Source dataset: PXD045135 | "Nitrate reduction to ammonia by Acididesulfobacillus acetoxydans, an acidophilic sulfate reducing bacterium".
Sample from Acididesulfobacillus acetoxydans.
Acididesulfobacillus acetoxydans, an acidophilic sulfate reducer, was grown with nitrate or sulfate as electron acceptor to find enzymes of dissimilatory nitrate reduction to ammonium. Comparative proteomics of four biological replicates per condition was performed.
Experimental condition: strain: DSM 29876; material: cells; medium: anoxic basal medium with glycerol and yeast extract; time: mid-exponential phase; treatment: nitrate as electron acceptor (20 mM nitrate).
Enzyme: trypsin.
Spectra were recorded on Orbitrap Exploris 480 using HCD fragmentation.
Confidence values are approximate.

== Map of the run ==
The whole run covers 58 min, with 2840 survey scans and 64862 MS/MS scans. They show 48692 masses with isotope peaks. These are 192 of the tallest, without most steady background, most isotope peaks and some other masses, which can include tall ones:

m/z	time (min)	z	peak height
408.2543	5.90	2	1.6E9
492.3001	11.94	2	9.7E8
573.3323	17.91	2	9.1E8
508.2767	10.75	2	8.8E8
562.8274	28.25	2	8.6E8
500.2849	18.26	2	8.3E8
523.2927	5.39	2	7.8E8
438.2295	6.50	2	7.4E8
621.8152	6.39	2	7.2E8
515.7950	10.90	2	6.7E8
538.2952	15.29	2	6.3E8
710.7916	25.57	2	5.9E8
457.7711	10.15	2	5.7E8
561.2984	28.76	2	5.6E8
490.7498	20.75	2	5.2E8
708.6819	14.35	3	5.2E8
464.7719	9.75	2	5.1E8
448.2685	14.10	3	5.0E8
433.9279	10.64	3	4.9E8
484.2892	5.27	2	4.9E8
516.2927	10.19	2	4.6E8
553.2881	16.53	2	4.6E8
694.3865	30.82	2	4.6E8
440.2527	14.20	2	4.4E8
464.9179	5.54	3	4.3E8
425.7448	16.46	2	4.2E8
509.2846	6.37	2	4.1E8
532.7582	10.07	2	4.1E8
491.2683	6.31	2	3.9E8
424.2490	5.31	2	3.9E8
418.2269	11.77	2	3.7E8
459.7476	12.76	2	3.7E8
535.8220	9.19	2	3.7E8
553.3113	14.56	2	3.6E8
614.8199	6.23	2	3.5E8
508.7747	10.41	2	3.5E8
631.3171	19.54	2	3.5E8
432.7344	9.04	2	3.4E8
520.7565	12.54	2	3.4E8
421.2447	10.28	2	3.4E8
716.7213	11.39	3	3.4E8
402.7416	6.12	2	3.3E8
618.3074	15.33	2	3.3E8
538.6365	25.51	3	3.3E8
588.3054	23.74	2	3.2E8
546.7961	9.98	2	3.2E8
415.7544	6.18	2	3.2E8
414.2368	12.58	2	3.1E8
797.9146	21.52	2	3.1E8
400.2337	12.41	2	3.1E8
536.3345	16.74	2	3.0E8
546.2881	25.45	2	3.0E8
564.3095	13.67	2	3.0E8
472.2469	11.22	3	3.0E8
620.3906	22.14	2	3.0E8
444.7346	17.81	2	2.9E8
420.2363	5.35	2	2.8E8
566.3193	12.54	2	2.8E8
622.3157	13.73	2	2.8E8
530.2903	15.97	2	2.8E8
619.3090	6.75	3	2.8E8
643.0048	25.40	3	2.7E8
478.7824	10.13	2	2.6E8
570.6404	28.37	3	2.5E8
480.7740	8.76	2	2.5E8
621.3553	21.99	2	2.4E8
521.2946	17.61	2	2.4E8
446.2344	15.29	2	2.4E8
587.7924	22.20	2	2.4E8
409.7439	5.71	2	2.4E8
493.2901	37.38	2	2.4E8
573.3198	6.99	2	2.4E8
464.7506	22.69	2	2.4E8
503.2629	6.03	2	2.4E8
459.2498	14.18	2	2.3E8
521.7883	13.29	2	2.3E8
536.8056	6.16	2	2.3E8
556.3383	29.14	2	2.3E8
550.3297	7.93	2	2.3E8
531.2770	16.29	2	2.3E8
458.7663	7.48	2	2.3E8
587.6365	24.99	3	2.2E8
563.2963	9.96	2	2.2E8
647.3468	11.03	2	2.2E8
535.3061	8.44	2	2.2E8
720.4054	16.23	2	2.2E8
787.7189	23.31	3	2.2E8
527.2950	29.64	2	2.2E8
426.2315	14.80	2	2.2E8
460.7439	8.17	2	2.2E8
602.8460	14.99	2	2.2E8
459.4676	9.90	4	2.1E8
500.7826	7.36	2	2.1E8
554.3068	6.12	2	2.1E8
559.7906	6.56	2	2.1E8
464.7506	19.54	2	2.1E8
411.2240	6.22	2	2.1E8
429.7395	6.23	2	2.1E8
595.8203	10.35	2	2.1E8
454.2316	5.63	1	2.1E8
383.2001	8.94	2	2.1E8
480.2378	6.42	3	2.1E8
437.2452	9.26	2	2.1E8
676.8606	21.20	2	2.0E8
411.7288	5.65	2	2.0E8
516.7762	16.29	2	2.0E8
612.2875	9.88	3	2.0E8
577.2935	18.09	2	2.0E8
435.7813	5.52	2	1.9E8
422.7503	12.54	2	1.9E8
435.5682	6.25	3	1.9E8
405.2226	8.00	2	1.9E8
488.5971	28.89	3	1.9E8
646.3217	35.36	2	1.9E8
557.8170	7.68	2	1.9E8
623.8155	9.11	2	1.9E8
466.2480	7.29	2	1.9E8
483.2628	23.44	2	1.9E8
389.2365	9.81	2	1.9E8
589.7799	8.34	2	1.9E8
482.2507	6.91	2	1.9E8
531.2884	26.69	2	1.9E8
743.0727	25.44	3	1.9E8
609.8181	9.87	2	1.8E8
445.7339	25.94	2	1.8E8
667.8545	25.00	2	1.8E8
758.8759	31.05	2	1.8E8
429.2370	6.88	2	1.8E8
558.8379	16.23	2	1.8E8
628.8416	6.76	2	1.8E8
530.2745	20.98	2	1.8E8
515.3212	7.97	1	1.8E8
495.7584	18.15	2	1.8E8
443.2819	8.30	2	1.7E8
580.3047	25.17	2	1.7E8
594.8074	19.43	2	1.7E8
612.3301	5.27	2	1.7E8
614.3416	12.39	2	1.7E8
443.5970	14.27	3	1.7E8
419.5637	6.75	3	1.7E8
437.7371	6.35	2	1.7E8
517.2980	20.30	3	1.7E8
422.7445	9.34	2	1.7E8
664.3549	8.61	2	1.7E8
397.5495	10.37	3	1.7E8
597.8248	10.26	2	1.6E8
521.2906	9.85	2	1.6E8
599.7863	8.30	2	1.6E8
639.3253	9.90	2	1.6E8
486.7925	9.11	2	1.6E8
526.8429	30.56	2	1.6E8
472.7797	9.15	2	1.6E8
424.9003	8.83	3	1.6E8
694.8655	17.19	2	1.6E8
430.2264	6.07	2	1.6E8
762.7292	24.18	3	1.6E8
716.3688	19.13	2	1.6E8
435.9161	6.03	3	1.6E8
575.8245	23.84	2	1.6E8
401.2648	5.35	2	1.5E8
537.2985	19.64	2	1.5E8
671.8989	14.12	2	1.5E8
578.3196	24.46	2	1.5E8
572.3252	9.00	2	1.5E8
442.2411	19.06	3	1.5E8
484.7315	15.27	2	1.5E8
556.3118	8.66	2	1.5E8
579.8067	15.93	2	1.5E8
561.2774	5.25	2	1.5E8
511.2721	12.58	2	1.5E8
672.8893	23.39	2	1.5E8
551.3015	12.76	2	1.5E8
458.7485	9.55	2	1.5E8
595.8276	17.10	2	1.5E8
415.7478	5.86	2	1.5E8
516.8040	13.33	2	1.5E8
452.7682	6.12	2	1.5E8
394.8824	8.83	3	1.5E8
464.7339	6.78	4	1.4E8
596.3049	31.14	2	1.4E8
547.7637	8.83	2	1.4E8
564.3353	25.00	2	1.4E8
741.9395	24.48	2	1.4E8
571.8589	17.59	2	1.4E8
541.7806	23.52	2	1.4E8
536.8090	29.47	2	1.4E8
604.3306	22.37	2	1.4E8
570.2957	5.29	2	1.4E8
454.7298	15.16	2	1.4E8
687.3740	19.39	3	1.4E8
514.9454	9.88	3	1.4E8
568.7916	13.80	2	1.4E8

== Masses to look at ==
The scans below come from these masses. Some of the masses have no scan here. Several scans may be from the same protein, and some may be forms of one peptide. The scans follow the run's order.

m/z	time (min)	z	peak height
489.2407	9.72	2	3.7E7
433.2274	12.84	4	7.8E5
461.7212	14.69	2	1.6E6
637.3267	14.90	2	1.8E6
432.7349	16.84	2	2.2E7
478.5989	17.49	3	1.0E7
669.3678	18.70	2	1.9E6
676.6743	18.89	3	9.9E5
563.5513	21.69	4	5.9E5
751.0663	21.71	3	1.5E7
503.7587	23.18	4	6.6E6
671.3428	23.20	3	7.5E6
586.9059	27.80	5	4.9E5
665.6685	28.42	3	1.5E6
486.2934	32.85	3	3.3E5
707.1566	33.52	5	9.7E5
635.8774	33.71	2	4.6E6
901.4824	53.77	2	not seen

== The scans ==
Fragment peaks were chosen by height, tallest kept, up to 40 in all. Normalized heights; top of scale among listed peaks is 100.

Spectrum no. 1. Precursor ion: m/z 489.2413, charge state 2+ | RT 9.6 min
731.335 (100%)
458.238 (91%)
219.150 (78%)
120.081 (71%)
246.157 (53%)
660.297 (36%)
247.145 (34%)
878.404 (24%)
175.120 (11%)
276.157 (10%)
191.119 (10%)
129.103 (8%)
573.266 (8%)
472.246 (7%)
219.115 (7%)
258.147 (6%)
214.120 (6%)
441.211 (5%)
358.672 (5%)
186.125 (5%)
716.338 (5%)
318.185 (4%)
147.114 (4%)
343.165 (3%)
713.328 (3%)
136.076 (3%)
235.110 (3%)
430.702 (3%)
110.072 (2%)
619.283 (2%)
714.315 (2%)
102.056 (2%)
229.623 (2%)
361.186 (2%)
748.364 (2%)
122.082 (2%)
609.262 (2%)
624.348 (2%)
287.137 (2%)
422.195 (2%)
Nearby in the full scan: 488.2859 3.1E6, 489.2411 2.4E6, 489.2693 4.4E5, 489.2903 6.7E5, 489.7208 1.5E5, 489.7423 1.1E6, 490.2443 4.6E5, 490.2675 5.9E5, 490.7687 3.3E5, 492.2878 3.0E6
Putative peptide: VFASDPDAR
Confidence: near certain
Peak annotations:
175.120 → y1 +R
246.157 → y2 +A
361.186 → y3 +D
458.238 → y4 +P
229.623 → y4++
573.266 → y5 +D
287.137 → y5++
660.297 → y6 +S
731.335 → y7 +A
878.404 → y8 +F
247.145 → b2 +VF
318.185 → b3 +A
441.211 → y4-NH3
713.328 → y7-H2O
430.702 → y8-H2O++
714.315 → b7-H2O
219.150 → a2
191.119 → int. FA-CO
219.115 → int. FA
120.081 → immonium F

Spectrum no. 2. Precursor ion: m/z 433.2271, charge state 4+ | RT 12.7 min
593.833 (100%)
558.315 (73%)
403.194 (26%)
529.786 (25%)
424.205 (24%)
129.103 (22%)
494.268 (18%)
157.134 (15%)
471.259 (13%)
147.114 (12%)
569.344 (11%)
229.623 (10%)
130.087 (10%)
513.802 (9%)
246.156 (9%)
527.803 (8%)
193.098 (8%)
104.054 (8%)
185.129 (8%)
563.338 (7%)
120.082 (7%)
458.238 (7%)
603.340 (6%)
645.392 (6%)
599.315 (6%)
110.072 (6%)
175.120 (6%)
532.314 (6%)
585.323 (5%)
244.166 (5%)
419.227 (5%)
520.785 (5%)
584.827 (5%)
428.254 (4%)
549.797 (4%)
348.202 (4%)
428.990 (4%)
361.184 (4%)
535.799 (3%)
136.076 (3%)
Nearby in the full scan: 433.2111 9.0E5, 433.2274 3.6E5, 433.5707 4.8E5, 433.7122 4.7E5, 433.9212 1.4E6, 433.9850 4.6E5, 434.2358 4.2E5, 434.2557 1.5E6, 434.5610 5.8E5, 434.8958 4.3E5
Against scan 1, this peptide measures about 752.41 Da heavier. Shared peaks include that scan's y1, y2, y3, y4 and y4++.
Putative peptide: AHRPYKVFASDPDAR
Confidence: very likely
Peak annotations:
175.120 → y1 +R
246.156 → y2 +A
361.184 → y3 +D
458.238 → y4 +P
229.623 → y4++
535.799 → b9++
110.072 → immonium H
120.082 → immonium F
136.076 → immonium Y

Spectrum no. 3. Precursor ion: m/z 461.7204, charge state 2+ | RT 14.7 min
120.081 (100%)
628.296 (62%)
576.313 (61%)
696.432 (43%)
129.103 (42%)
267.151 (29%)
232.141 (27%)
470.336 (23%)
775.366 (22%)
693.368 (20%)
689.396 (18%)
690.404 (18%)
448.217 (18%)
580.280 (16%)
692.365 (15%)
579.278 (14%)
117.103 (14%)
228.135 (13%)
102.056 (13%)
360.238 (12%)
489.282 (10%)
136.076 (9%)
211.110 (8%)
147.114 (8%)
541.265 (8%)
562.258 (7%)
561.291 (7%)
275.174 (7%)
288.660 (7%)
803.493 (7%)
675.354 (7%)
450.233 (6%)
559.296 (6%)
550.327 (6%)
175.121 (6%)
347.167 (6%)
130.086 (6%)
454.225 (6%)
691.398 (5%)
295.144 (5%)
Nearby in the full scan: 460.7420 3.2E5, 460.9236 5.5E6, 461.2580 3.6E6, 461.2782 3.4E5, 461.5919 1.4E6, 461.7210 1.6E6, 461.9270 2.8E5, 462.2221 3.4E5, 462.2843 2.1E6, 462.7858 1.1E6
Putative peptide: FFSSSGYK
Confidence: near certain
Peak annotations:
147.114 → y1 +K
541.265 → y5
628.296 → y6 +S
775.366 → y7 +F
295.144 → b2 +FF
129.103 → y1-H2O
130.086 → y1-NH3
267.151 → a2
120.081 → immonium F
136.076 → immonium Y
Apparently also in the isolation window: KSSFELLSEGRK (3+, m/z 460.92): y3 360.238, b4 450.233, y4 489.282, y5 576.313, b5 579.278, y6 689.396, b6 692.365

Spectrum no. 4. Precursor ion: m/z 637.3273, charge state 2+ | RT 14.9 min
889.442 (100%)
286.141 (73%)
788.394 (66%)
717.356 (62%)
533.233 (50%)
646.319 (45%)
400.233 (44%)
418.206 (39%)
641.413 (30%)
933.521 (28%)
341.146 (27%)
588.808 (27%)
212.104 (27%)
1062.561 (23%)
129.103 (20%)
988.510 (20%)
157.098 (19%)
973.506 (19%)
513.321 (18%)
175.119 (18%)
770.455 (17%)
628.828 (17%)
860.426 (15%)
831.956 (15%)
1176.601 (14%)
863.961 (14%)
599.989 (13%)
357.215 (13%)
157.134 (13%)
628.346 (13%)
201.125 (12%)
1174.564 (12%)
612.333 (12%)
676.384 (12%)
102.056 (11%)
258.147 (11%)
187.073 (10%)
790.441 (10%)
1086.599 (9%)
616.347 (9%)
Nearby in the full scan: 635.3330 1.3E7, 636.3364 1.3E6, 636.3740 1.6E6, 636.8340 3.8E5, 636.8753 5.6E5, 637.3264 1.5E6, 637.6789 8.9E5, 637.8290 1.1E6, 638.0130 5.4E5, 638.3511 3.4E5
Putative peptide: VGEVTAALN[+0.9840]GEGR
Confidence: near certain
Peak annotations:
175.119 → y1 +R
418.206 → y4 +GEG
533.233 → y5 +N[+0.9840]
646.319 → y6 +L
717.356 → y7 +A
788.394 → y8 +A
889.442 → y9 +T
988.510 → y10 +V
157.098 → b2 +VG
286.141 → b3 +E
129.103 → a2
258.147 → a3
187.073 → int. GE
201.125 → int. VT
357.215 → int. TAAL
102.056 → immonium E

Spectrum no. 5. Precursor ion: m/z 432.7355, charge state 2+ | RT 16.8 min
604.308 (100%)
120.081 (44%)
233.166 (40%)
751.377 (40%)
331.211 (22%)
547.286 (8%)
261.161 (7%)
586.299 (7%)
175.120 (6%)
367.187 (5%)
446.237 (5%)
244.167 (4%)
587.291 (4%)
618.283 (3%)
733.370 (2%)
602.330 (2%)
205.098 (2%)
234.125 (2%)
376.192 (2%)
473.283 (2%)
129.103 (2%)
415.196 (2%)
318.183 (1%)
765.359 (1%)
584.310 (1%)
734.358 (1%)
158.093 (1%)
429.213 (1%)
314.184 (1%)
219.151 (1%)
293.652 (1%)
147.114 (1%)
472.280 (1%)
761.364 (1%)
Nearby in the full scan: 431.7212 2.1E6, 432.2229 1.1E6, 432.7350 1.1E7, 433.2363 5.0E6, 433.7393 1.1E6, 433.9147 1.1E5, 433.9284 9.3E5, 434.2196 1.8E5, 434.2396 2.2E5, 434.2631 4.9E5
Putative peptide: LFGTDGVR
Confidence: near certain
Peak annotations:
175.120 → y1 +R
331.211 → y3 +GV
446.237 → y4 +D
547.286 → y5 +T
604.308 → y6 +G
751.377 → y7 +F
376.192 → y7++
261.161 → b2 +LF
318.183 → b3 +G
158.093 → y1-NH3
314.184 → y3-NH3
429.213 → y4-NH3
586.299 → y6-H2O
293.652 → y6-H2O++
733.370 → y7-H2O
367.187 → y7-H2O++
233.166 → a2
205.098 → int. FG
120.081 → immonium F

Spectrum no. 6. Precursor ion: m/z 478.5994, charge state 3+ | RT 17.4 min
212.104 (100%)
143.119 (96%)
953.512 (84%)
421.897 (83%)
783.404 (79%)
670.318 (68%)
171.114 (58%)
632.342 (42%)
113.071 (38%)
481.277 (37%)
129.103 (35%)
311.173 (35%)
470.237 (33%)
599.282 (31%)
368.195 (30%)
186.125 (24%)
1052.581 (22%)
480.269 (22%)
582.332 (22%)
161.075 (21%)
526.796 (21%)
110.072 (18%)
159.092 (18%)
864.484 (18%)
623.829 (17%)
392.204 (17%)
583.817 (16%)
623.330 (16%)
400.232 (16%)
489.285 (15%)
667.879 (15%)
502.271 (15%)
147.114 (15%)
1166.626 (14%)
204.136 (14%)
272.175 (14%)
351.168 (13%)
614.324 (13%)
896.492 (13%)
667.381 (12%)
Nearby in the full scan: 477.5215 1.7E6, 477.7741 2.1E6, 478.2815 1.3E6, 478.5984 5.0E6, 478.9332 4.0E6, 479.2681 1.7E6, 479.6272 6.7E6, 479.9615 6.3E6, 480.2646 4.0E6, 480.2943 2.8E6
Putative peptide: VAPNVGILAEHEGK
Confidence: near certain
Peak annotations:
147.114 → y1 +K
204.136 → y2 +G
470.237 → y4 +HE
599.282 → y5 +E
670.318 → y6 +A
783.404 → y7 +L
392.204 → y7++
896.492 → y8 +I
953.512 → y9 +G
1052.581 → y10 +V
526.796 → y10++
1166.626 → y11 +N
583.817 → y11++
632.342 → y12++ +P
421.897 → y12+++
171.114 → b2 +VA
481.277 → b5 +PNV
129.103 → y1-H2O
186.125 → y2-H2O
623.330 → y12-H2O++
623.829 → y12-NH3++
143.119 → a2
212.104 → int. PN
311.173 → int. PNV
368.195 → int. PNVG
110.072 → immonium H

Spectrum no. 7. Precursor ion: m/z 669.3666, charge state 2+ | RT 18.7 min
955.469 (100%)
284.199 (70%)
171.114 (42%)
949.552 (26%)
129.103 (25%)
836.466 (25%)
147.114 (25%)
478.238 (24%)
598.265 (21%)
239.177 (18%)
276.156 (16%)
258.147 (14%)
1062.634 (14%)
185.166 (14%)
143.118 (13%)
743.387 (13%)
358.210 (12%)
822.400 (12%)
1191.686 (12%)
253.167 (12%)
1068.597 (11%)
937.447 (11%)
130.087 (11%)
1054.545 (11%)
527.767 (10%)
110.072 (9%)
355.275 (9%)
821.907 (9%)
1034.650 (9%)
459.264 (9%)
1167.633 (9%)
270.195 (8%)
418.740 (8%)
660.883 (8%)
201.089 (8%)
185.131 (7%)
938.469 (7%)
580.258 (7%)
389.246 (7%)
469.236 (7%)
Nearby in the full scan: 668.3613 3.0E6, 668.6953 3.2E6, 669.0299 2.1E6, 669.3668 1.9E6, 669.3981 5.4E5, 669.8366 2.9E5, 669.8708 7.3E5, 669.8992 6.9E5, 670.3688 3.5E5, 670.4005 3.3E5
Putative peptide: VALVPDHFTPNK
Confidence: near certain
Peak annotations:
147.114 → y1 +K
358.210 → y3 +PN
743.387 → y6 +HFT
955.469 → y8 +PD
478.238 → y8++
1054.545 → y9 +V
1167.633 → y10 +L
171.114 → b2 +VA
284.199 → b3 +L
129.103 → y1-H2O
130.087 → y1-NH3
469.236 → y8-H2O++
143.118 → a2
185.131 → int. AL
598.265 → int. PDHFT
110.072 → immonium H
Apparently also in the isolation window: IRPVSPGELIEK (2+, m/z 669.40): b2 270.195, y2 276.156, b8 836.466, b9 949.552, b10 1062.634, y10 1068.597, b11 1191.686

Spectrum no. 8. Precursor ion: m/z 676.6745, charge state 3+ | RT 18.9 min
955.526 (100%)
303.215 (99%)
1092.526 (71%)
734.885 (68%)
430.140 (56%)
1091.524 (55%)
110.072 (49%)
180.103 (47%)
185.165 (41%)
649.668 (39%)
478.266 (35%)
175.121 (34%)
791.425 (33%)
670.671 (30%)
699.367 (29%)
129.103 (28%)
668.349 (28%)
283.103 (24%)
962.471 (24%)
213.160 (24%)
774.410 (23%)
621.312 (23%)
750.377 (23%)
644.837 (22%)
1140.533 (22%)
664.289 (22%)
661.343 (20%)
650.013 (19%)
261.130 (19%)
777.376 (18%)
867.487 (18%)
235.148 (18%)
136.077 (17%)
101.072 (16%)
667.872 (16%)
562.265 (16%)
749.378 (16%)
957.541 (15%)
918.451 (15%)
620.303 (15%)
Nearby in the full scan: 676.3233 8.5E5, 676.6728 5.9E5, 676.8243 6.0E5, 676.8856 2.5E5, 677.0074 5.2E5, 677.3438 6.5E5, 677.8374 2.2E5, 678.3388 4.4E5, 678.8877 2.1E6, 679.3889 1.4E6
Putative peptide: QGNM[+15.9949]LASAFHPELTPDKR
Confidence: very likely
Peak annotations:
175.121 → y1 +R
303.215 → y2 +K
955.526 → y8
478.266 → y8++
699.367 → y12++
734.885 → y13++ +A
791.425 → y14++ +L
283.103 → b3-NH3
430.140 → b4-NH3
918.451 → b17-H2O++
101.072 → a1
670.671 → parent-H2O+++
261.130 → int. M[+15.9949]L
110.072 → immonium H
Apparently also in the isolation window: VYEGMIVGENSR (2+, m/z 677.33): y5 562.265, y7 774.410, y9 962.471, y10 1091.524

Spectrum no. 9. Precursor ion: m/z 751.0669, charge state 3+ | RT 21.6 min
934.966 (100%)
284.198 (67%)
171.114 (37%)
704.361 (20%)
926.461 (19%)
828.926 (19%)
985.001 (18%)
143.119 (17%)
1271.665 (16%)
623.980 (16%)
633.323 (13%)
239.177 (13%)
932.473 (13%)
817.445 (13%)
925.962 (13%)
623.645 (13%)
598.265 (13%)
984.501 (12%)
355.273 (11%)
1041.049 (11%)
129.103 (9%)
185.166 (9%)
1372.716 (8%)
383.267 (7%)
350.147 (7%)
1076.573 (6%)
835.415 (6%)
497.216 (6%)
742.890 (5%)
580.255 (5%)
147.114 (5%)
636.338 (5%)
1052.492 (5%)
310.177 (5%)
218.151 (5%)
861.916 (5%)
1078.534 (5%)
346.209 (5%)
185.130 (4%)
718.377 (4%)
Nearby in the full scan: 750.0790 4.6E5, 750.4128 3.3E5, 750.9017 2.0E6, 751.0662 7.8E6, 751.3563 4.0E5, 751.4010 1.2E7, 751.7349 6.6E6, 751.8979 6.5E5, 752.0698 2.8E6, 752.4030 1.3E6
Relative to scan 7, the neutral mass is about 913.46 Da heavier. The peaks in common include scan 7's b2, b3 and y1. Moved by the same mass, divided by the ion's charge: that scan's y3 to 1271.665 (y12 here), y8++ to 934.966 (y17++ here).
Putative peptide: VALVPDHFTPNKDIASAEQAK
Confidence: near certain
Peak annotations:
147.114 → y1 +K
218.151 → y2 +A
346.209 → y3 +Q
633.323 → y6 +SAE
704.361 → y7 +A
817.445 → y8 +I
932.473 → y9 +D
1271.665 → y12 +PNK
636.338 → y12++
1372.716 → y13 +T
828.926 → y15++ +HF
934.966 → y17++ +PD
984.501 → y18++ +V
1041.049 → y19++ +L
171.114 → b2 +VA
284.198 → b3 +L
383.267 → b4 +V
129.103 → y1-H2O
925.962 → y17-H2O++
926.461 → y17-NH3++
143.119 → a2
355.273 → a4
185.130 → int. AL
350.147 → int. PDH
497.216 → int. PDHF
598.265 → int. PDHFT
985.001 → y18++ M+1

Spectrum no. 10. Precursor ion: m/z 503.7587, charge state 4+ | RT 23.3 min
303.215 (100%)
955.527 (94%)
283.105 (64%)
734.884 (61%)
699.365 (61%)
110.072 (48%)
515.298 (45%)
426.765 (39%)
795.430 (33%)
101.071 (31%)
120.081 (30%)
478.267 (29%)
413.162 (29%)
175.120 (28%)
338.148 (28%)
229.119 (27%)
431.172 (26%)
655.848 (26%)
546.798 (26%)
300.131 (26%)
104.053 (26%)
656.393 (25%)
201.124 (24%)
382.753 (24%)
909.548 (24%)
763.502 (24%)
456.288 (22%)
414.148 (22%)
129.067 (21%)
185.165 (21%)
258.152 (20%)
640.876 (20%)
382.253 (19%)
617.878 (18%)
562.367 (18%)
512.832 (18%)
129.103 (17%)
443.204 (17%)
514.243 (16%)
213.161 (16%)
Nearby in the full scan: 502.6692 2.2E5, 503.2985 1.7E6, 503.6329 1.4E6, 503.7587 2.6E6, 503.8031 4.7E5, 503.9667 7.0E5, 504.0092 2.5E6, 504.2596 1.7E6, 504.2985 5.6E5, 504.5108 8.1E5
Compared with scan 8, the neutral mass is about 16.00 Da lighter. The peaks in common include that scan's y1, y2, y8, y8++, y12++ and y13++.
Putative peptide: QGNMLASAFHPELTPDKR
Confidence: near certain
Peak annotations:
175.120 → y1 +R
303.215 → y2 +K
515.298 → y4 +PD
258.152 → y4++
955.527 → y8
478.267 → y8++
546.798 → y9++ +H
655.848 → y11++ +AF
699.365 → y12++ +S
734.884 → y13++ +A
300.131 → b3 +QGN
431.172 → b4 +M
283.105 → b3-NH3
413.162 → b4-H2O
414.148 → b4-NH3
101.071 → a1
443.204 → int. SAFH
104.053 → immonium M
110.072 → immonium H
120.081 → immonium F

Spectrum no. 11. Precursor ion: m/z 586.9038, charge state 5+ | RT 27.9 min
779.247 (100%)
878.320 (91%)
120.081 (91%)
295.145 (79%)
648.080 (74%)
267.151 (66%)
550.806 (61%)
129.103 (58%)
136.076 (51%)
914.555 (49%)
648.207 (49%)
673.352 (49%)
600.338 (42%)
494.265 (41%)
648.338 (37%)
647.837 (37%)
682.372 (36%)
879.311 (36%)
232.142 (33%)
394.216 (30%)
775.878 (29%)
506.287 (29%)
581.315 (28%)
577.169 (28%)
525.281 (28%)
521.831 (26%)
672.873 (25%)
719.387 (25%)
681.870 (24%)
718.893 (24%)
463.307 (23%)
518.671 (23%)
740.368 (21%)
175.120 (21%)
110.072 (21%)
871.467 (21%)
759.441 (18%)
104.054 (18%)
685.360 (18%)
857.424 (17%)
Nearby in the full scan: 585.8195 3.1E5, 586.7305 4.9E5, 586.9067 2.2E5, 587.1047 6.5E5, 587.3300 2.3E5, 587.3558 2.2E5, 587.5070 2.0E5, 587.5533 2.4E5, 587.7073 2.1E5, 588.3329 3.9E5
Putative peptide: QLTPEM[+15.9949]AFHLGQAGAYVLSKEHPHPR
Confidence: toss-up
Peak annotations:
175.120 → y1 +R
506.287 → y4 +PHP
494.265 → y8++
550.806 → y9++ +L
600.338 → y10++ +V
681.870 → y11++ +Y
672.873 → y11-H2O++
673.352 → y11-NH3++
740.368 → b14-H2O++
775.878 → b15-H2O++
104.054 → immonium M
110.072 → immonium H
120.081 → immonium F
136.076 → immonium Y
682.372 → y11++ M+1

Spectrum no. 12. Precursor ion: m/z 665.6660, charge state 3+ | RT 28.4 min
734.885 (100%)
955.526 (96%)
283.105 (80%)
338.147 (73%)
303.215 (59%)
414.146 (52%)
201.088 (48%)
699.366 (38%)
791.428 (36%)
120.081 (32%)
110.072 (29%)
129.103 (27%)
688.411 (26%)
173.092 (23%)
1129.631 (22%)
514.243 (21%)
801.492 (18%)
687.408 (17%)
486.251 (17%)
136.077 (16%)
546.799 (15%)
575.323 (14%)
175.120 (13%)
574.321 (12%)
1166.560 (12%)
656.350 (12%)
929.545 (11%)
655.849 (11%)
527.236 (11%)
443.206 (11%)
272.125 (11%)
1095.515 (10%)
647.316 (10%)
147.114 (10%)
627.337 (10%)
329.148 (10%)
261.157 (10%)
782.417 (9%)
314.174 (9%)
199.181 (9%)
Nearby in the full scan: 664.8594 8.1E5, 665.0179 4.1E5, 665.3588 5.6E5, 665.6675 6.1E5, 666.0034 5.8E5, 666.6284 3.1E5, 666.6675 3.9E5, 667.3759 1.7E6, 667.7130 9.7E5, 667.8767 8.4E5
Relative to scan 10, this peptide measures about 17.03 Da lighter. The peaks in common include scan 10's y1, y2, y8, y9++, y11++, y12++ and y13++. Moved by the same mass: scan 10's b3 to 283.105, b4 to 414.146.
Putative peptide: [-17.0265]-QGNMLASAFHPELTPDKR
Confidence: near certain
Peak annotations:
175.120 → y1 +R
303.215 → y2 +K
955.526 → y8
546.799 → y9++ +H
655.849 → y11++ +AF
699.366 → y12++ +S
734.885 → y13++ +A
791.428 → y14++ +L
283.105 → b3 +[-17.0265]-QGN
414.146 → b4 +M
527.236 → b5 +L
782.417 → y14-H2O++
443.206 → int. SAFH
110.072 → immonium H
120.081 → immonium F
656.350 → y11++ M+1

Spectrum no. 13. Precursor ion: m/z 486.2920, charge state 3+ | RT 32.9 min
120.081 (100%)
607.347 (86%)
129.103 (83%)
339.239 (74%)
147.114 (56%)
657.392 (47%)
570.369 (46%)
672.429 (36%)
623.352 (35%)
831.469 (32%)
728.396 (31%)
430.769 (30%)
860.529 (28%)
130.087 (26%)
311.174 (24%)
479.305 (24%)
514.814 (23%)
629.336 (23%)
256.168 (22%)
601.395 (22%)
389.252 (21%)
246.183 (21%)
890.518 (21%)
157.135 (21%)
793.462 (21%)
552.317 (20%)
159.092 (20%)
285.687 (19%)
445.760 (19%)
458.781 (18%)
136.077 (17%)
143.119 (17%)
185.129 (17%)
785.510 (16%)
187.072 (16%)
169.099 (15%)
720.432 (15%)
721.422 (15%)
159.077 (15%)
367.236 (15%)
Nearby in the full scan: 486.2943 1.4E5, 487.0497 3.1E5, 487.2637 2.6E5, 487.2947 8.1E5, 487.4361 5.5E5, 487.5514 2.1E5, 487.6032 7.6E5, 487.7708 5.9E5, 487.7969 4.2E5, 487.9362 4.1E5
Putative peptide: VGVLPTPGIAYLTR
Confidence: near certain
Peak annotations:
389.252 → y3 +LTR
552.317 → y4 +Y
623.352 → y5 +A
793.462 → y7 +GI
890.518 → y8 +P
445.760 → y8++
256.168 → b3 +VGV
721.422 → b8
129.103 → a2
367.236 → int. GVLP
136.077 → immonium Y

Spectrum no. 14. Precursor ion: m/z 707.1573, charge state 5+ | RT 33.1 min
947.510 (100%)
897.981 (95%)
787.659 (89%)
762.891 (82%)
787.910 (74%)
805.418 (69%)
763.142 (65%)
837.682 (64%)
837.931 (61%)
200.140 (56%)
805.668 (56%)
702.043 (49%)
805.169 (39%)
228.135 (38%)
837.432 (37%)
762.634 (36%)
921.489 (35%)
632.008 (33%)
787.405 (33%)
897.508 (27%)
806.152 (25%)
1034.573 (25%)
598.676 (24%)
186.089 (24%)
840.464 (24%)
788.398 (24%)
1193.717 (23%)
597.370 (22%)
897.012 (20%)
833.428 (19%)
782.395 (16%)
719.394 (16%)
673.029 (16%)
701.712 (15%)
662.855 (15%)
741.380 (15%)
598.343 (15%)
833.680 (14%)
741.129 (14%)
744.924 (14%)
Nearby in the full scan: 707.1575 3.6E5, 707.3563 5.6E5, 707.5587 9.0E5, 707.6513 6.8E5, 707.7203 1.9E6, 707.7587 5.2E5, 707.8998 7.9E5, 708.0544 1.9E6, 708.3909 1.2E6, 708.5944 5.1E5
Putative peptide: no peptide assigned

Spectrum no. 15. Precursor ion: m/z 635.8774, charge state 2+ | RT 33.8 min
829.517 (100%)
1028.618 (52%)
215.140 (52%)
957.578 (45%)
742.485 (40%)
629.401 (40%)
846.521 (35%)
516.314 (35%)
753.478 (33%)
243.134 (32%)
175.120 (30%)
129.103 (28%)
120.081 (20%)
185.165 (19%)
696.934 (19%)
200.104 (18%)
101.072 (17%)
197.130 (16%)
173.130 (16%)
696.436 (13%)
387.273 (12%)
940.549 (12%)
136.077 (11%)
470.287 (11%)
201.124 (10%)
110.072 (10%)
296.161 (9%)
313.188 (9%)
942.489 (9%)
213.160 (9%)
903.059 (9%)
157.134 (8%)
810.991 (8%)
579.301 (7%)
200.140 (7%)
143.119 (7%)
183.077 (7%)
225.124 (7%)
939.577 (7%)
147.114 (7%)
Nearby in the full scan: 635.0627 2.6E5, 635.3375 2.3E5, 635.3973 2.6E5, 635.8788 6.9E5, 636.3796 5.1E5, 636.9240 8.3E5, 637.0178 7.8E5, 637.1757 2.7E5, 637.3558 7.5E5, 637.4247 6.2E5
Putative peptide: ELAQSLIEVIR
Confidence: near certain
Peak annotations:
175.120 → y1 +R
387.273 → y3 +VI
516.314 → y4 +E
629.401 → y5 +I
742.485 → y6 +L
829.517 → y7 +S
957.578 → y8 +Q
1028.618 → y9 +A
243.134 → b2 +EL
940.549 → y8-NH3
470.287 → y8-H2O++
225.124 → b2-H2O
296.161 → b3-H2O
215.140 → a2
173.130 → int. SL-CO
185.165 → int. VI-CO
200.104 → int. AQ
201.124 → int. SL
213.160 → int. VI
313.188 → int. LAQ
101.072 → immonium Q

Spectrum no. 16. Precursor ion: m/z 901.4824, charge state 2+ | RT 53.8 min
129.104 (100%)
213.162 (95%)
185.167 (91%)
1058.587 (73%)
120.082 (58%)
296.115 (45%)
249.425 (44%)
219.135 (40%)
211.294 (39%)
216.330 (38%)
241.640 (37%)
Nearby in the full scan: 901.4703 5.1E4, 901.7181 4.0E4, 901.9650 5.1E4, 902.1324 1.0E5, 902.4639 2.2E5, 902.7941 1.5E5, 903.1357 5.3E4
Putative peptide: VLWEESPLTASSVVER
Confidence: long shot
Peak annotations:
1058.587 → y10
213.162 → b2 +VL
185.167 → a2

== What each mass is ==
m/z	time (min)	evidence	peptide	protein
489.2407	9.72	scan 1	VFASDPDAR	leuC
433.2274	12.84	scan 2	AHRPYKVFASDPDAR	leuC
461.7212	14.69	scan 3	FFSSSGYK	glmM
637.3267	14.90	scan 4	VGEVTAALN[+0.9840]GEGR	glmM
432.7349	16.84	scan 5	LFGTDGVR	glmM
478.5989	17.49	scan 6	VAPNVGILAEHEGK	pdxT
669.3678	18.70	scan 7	VALVPDHFTPNK	leuC
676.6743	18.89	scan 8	QGNM[+15.9949]LASAFHPELTPDKR	pdxT
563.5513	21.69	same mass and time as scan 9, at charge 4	VALVPDHFTPNKDIASAEQAK	leuC
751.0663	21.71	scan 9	VALVPDHFTPNKDIASAEQAK	leuC
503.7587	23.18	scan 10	QGNMLASAFHPELTPDKR	pdxT
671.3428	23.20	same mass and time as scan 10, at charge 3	QGNMLASAFHPELTPDKR	pdxT
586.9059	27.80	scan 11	QLTPEM[+15.9949]AFHLGQAGAYVLSKEHPHPR (uncertain)	glmM, if the peptide is right
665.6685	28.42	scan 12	[-17.0265]-QGNMLASAFHPELTPDKR	pdxT
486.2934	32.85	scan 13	VGVLPTPGIAYLTR	glmM
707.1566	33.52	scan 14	unknown	-
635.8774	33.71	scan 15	ELAQSLIEVIR	glmM
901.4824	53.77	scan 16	VLWEESPLTASSVVER (only a guess)	Penicillinase repressor (A0A8S0XAQ8), if the peptide is right

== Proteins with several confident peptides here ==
- Scans 1, 2, 7 and 9: 4 peptides of 3-isopropylmalate dehydratase large subunit (leuC, A0A8S0XXE3). These scans cover residues 60-80 and 243-257 of its 424 residues.
- Scans 3, 4, 5, 13 and 15: 5 peptides of Phosphoglucosamine mutase (glmM, A0A8S0WEQ4). These scans cover residues 4-11, 74-87, 111-118, 393-405 and 431-441 of its 449 residues. Scan 11 may belong here too.
- Scans 6, 8, 10 and 12: 2 peptides of Pyridoxal 5'-phosphate synthase subunit PdxT (pdxT, A0A8S0XUY0). These scans cover residues 135-148 and 154-171 of its 184 residues.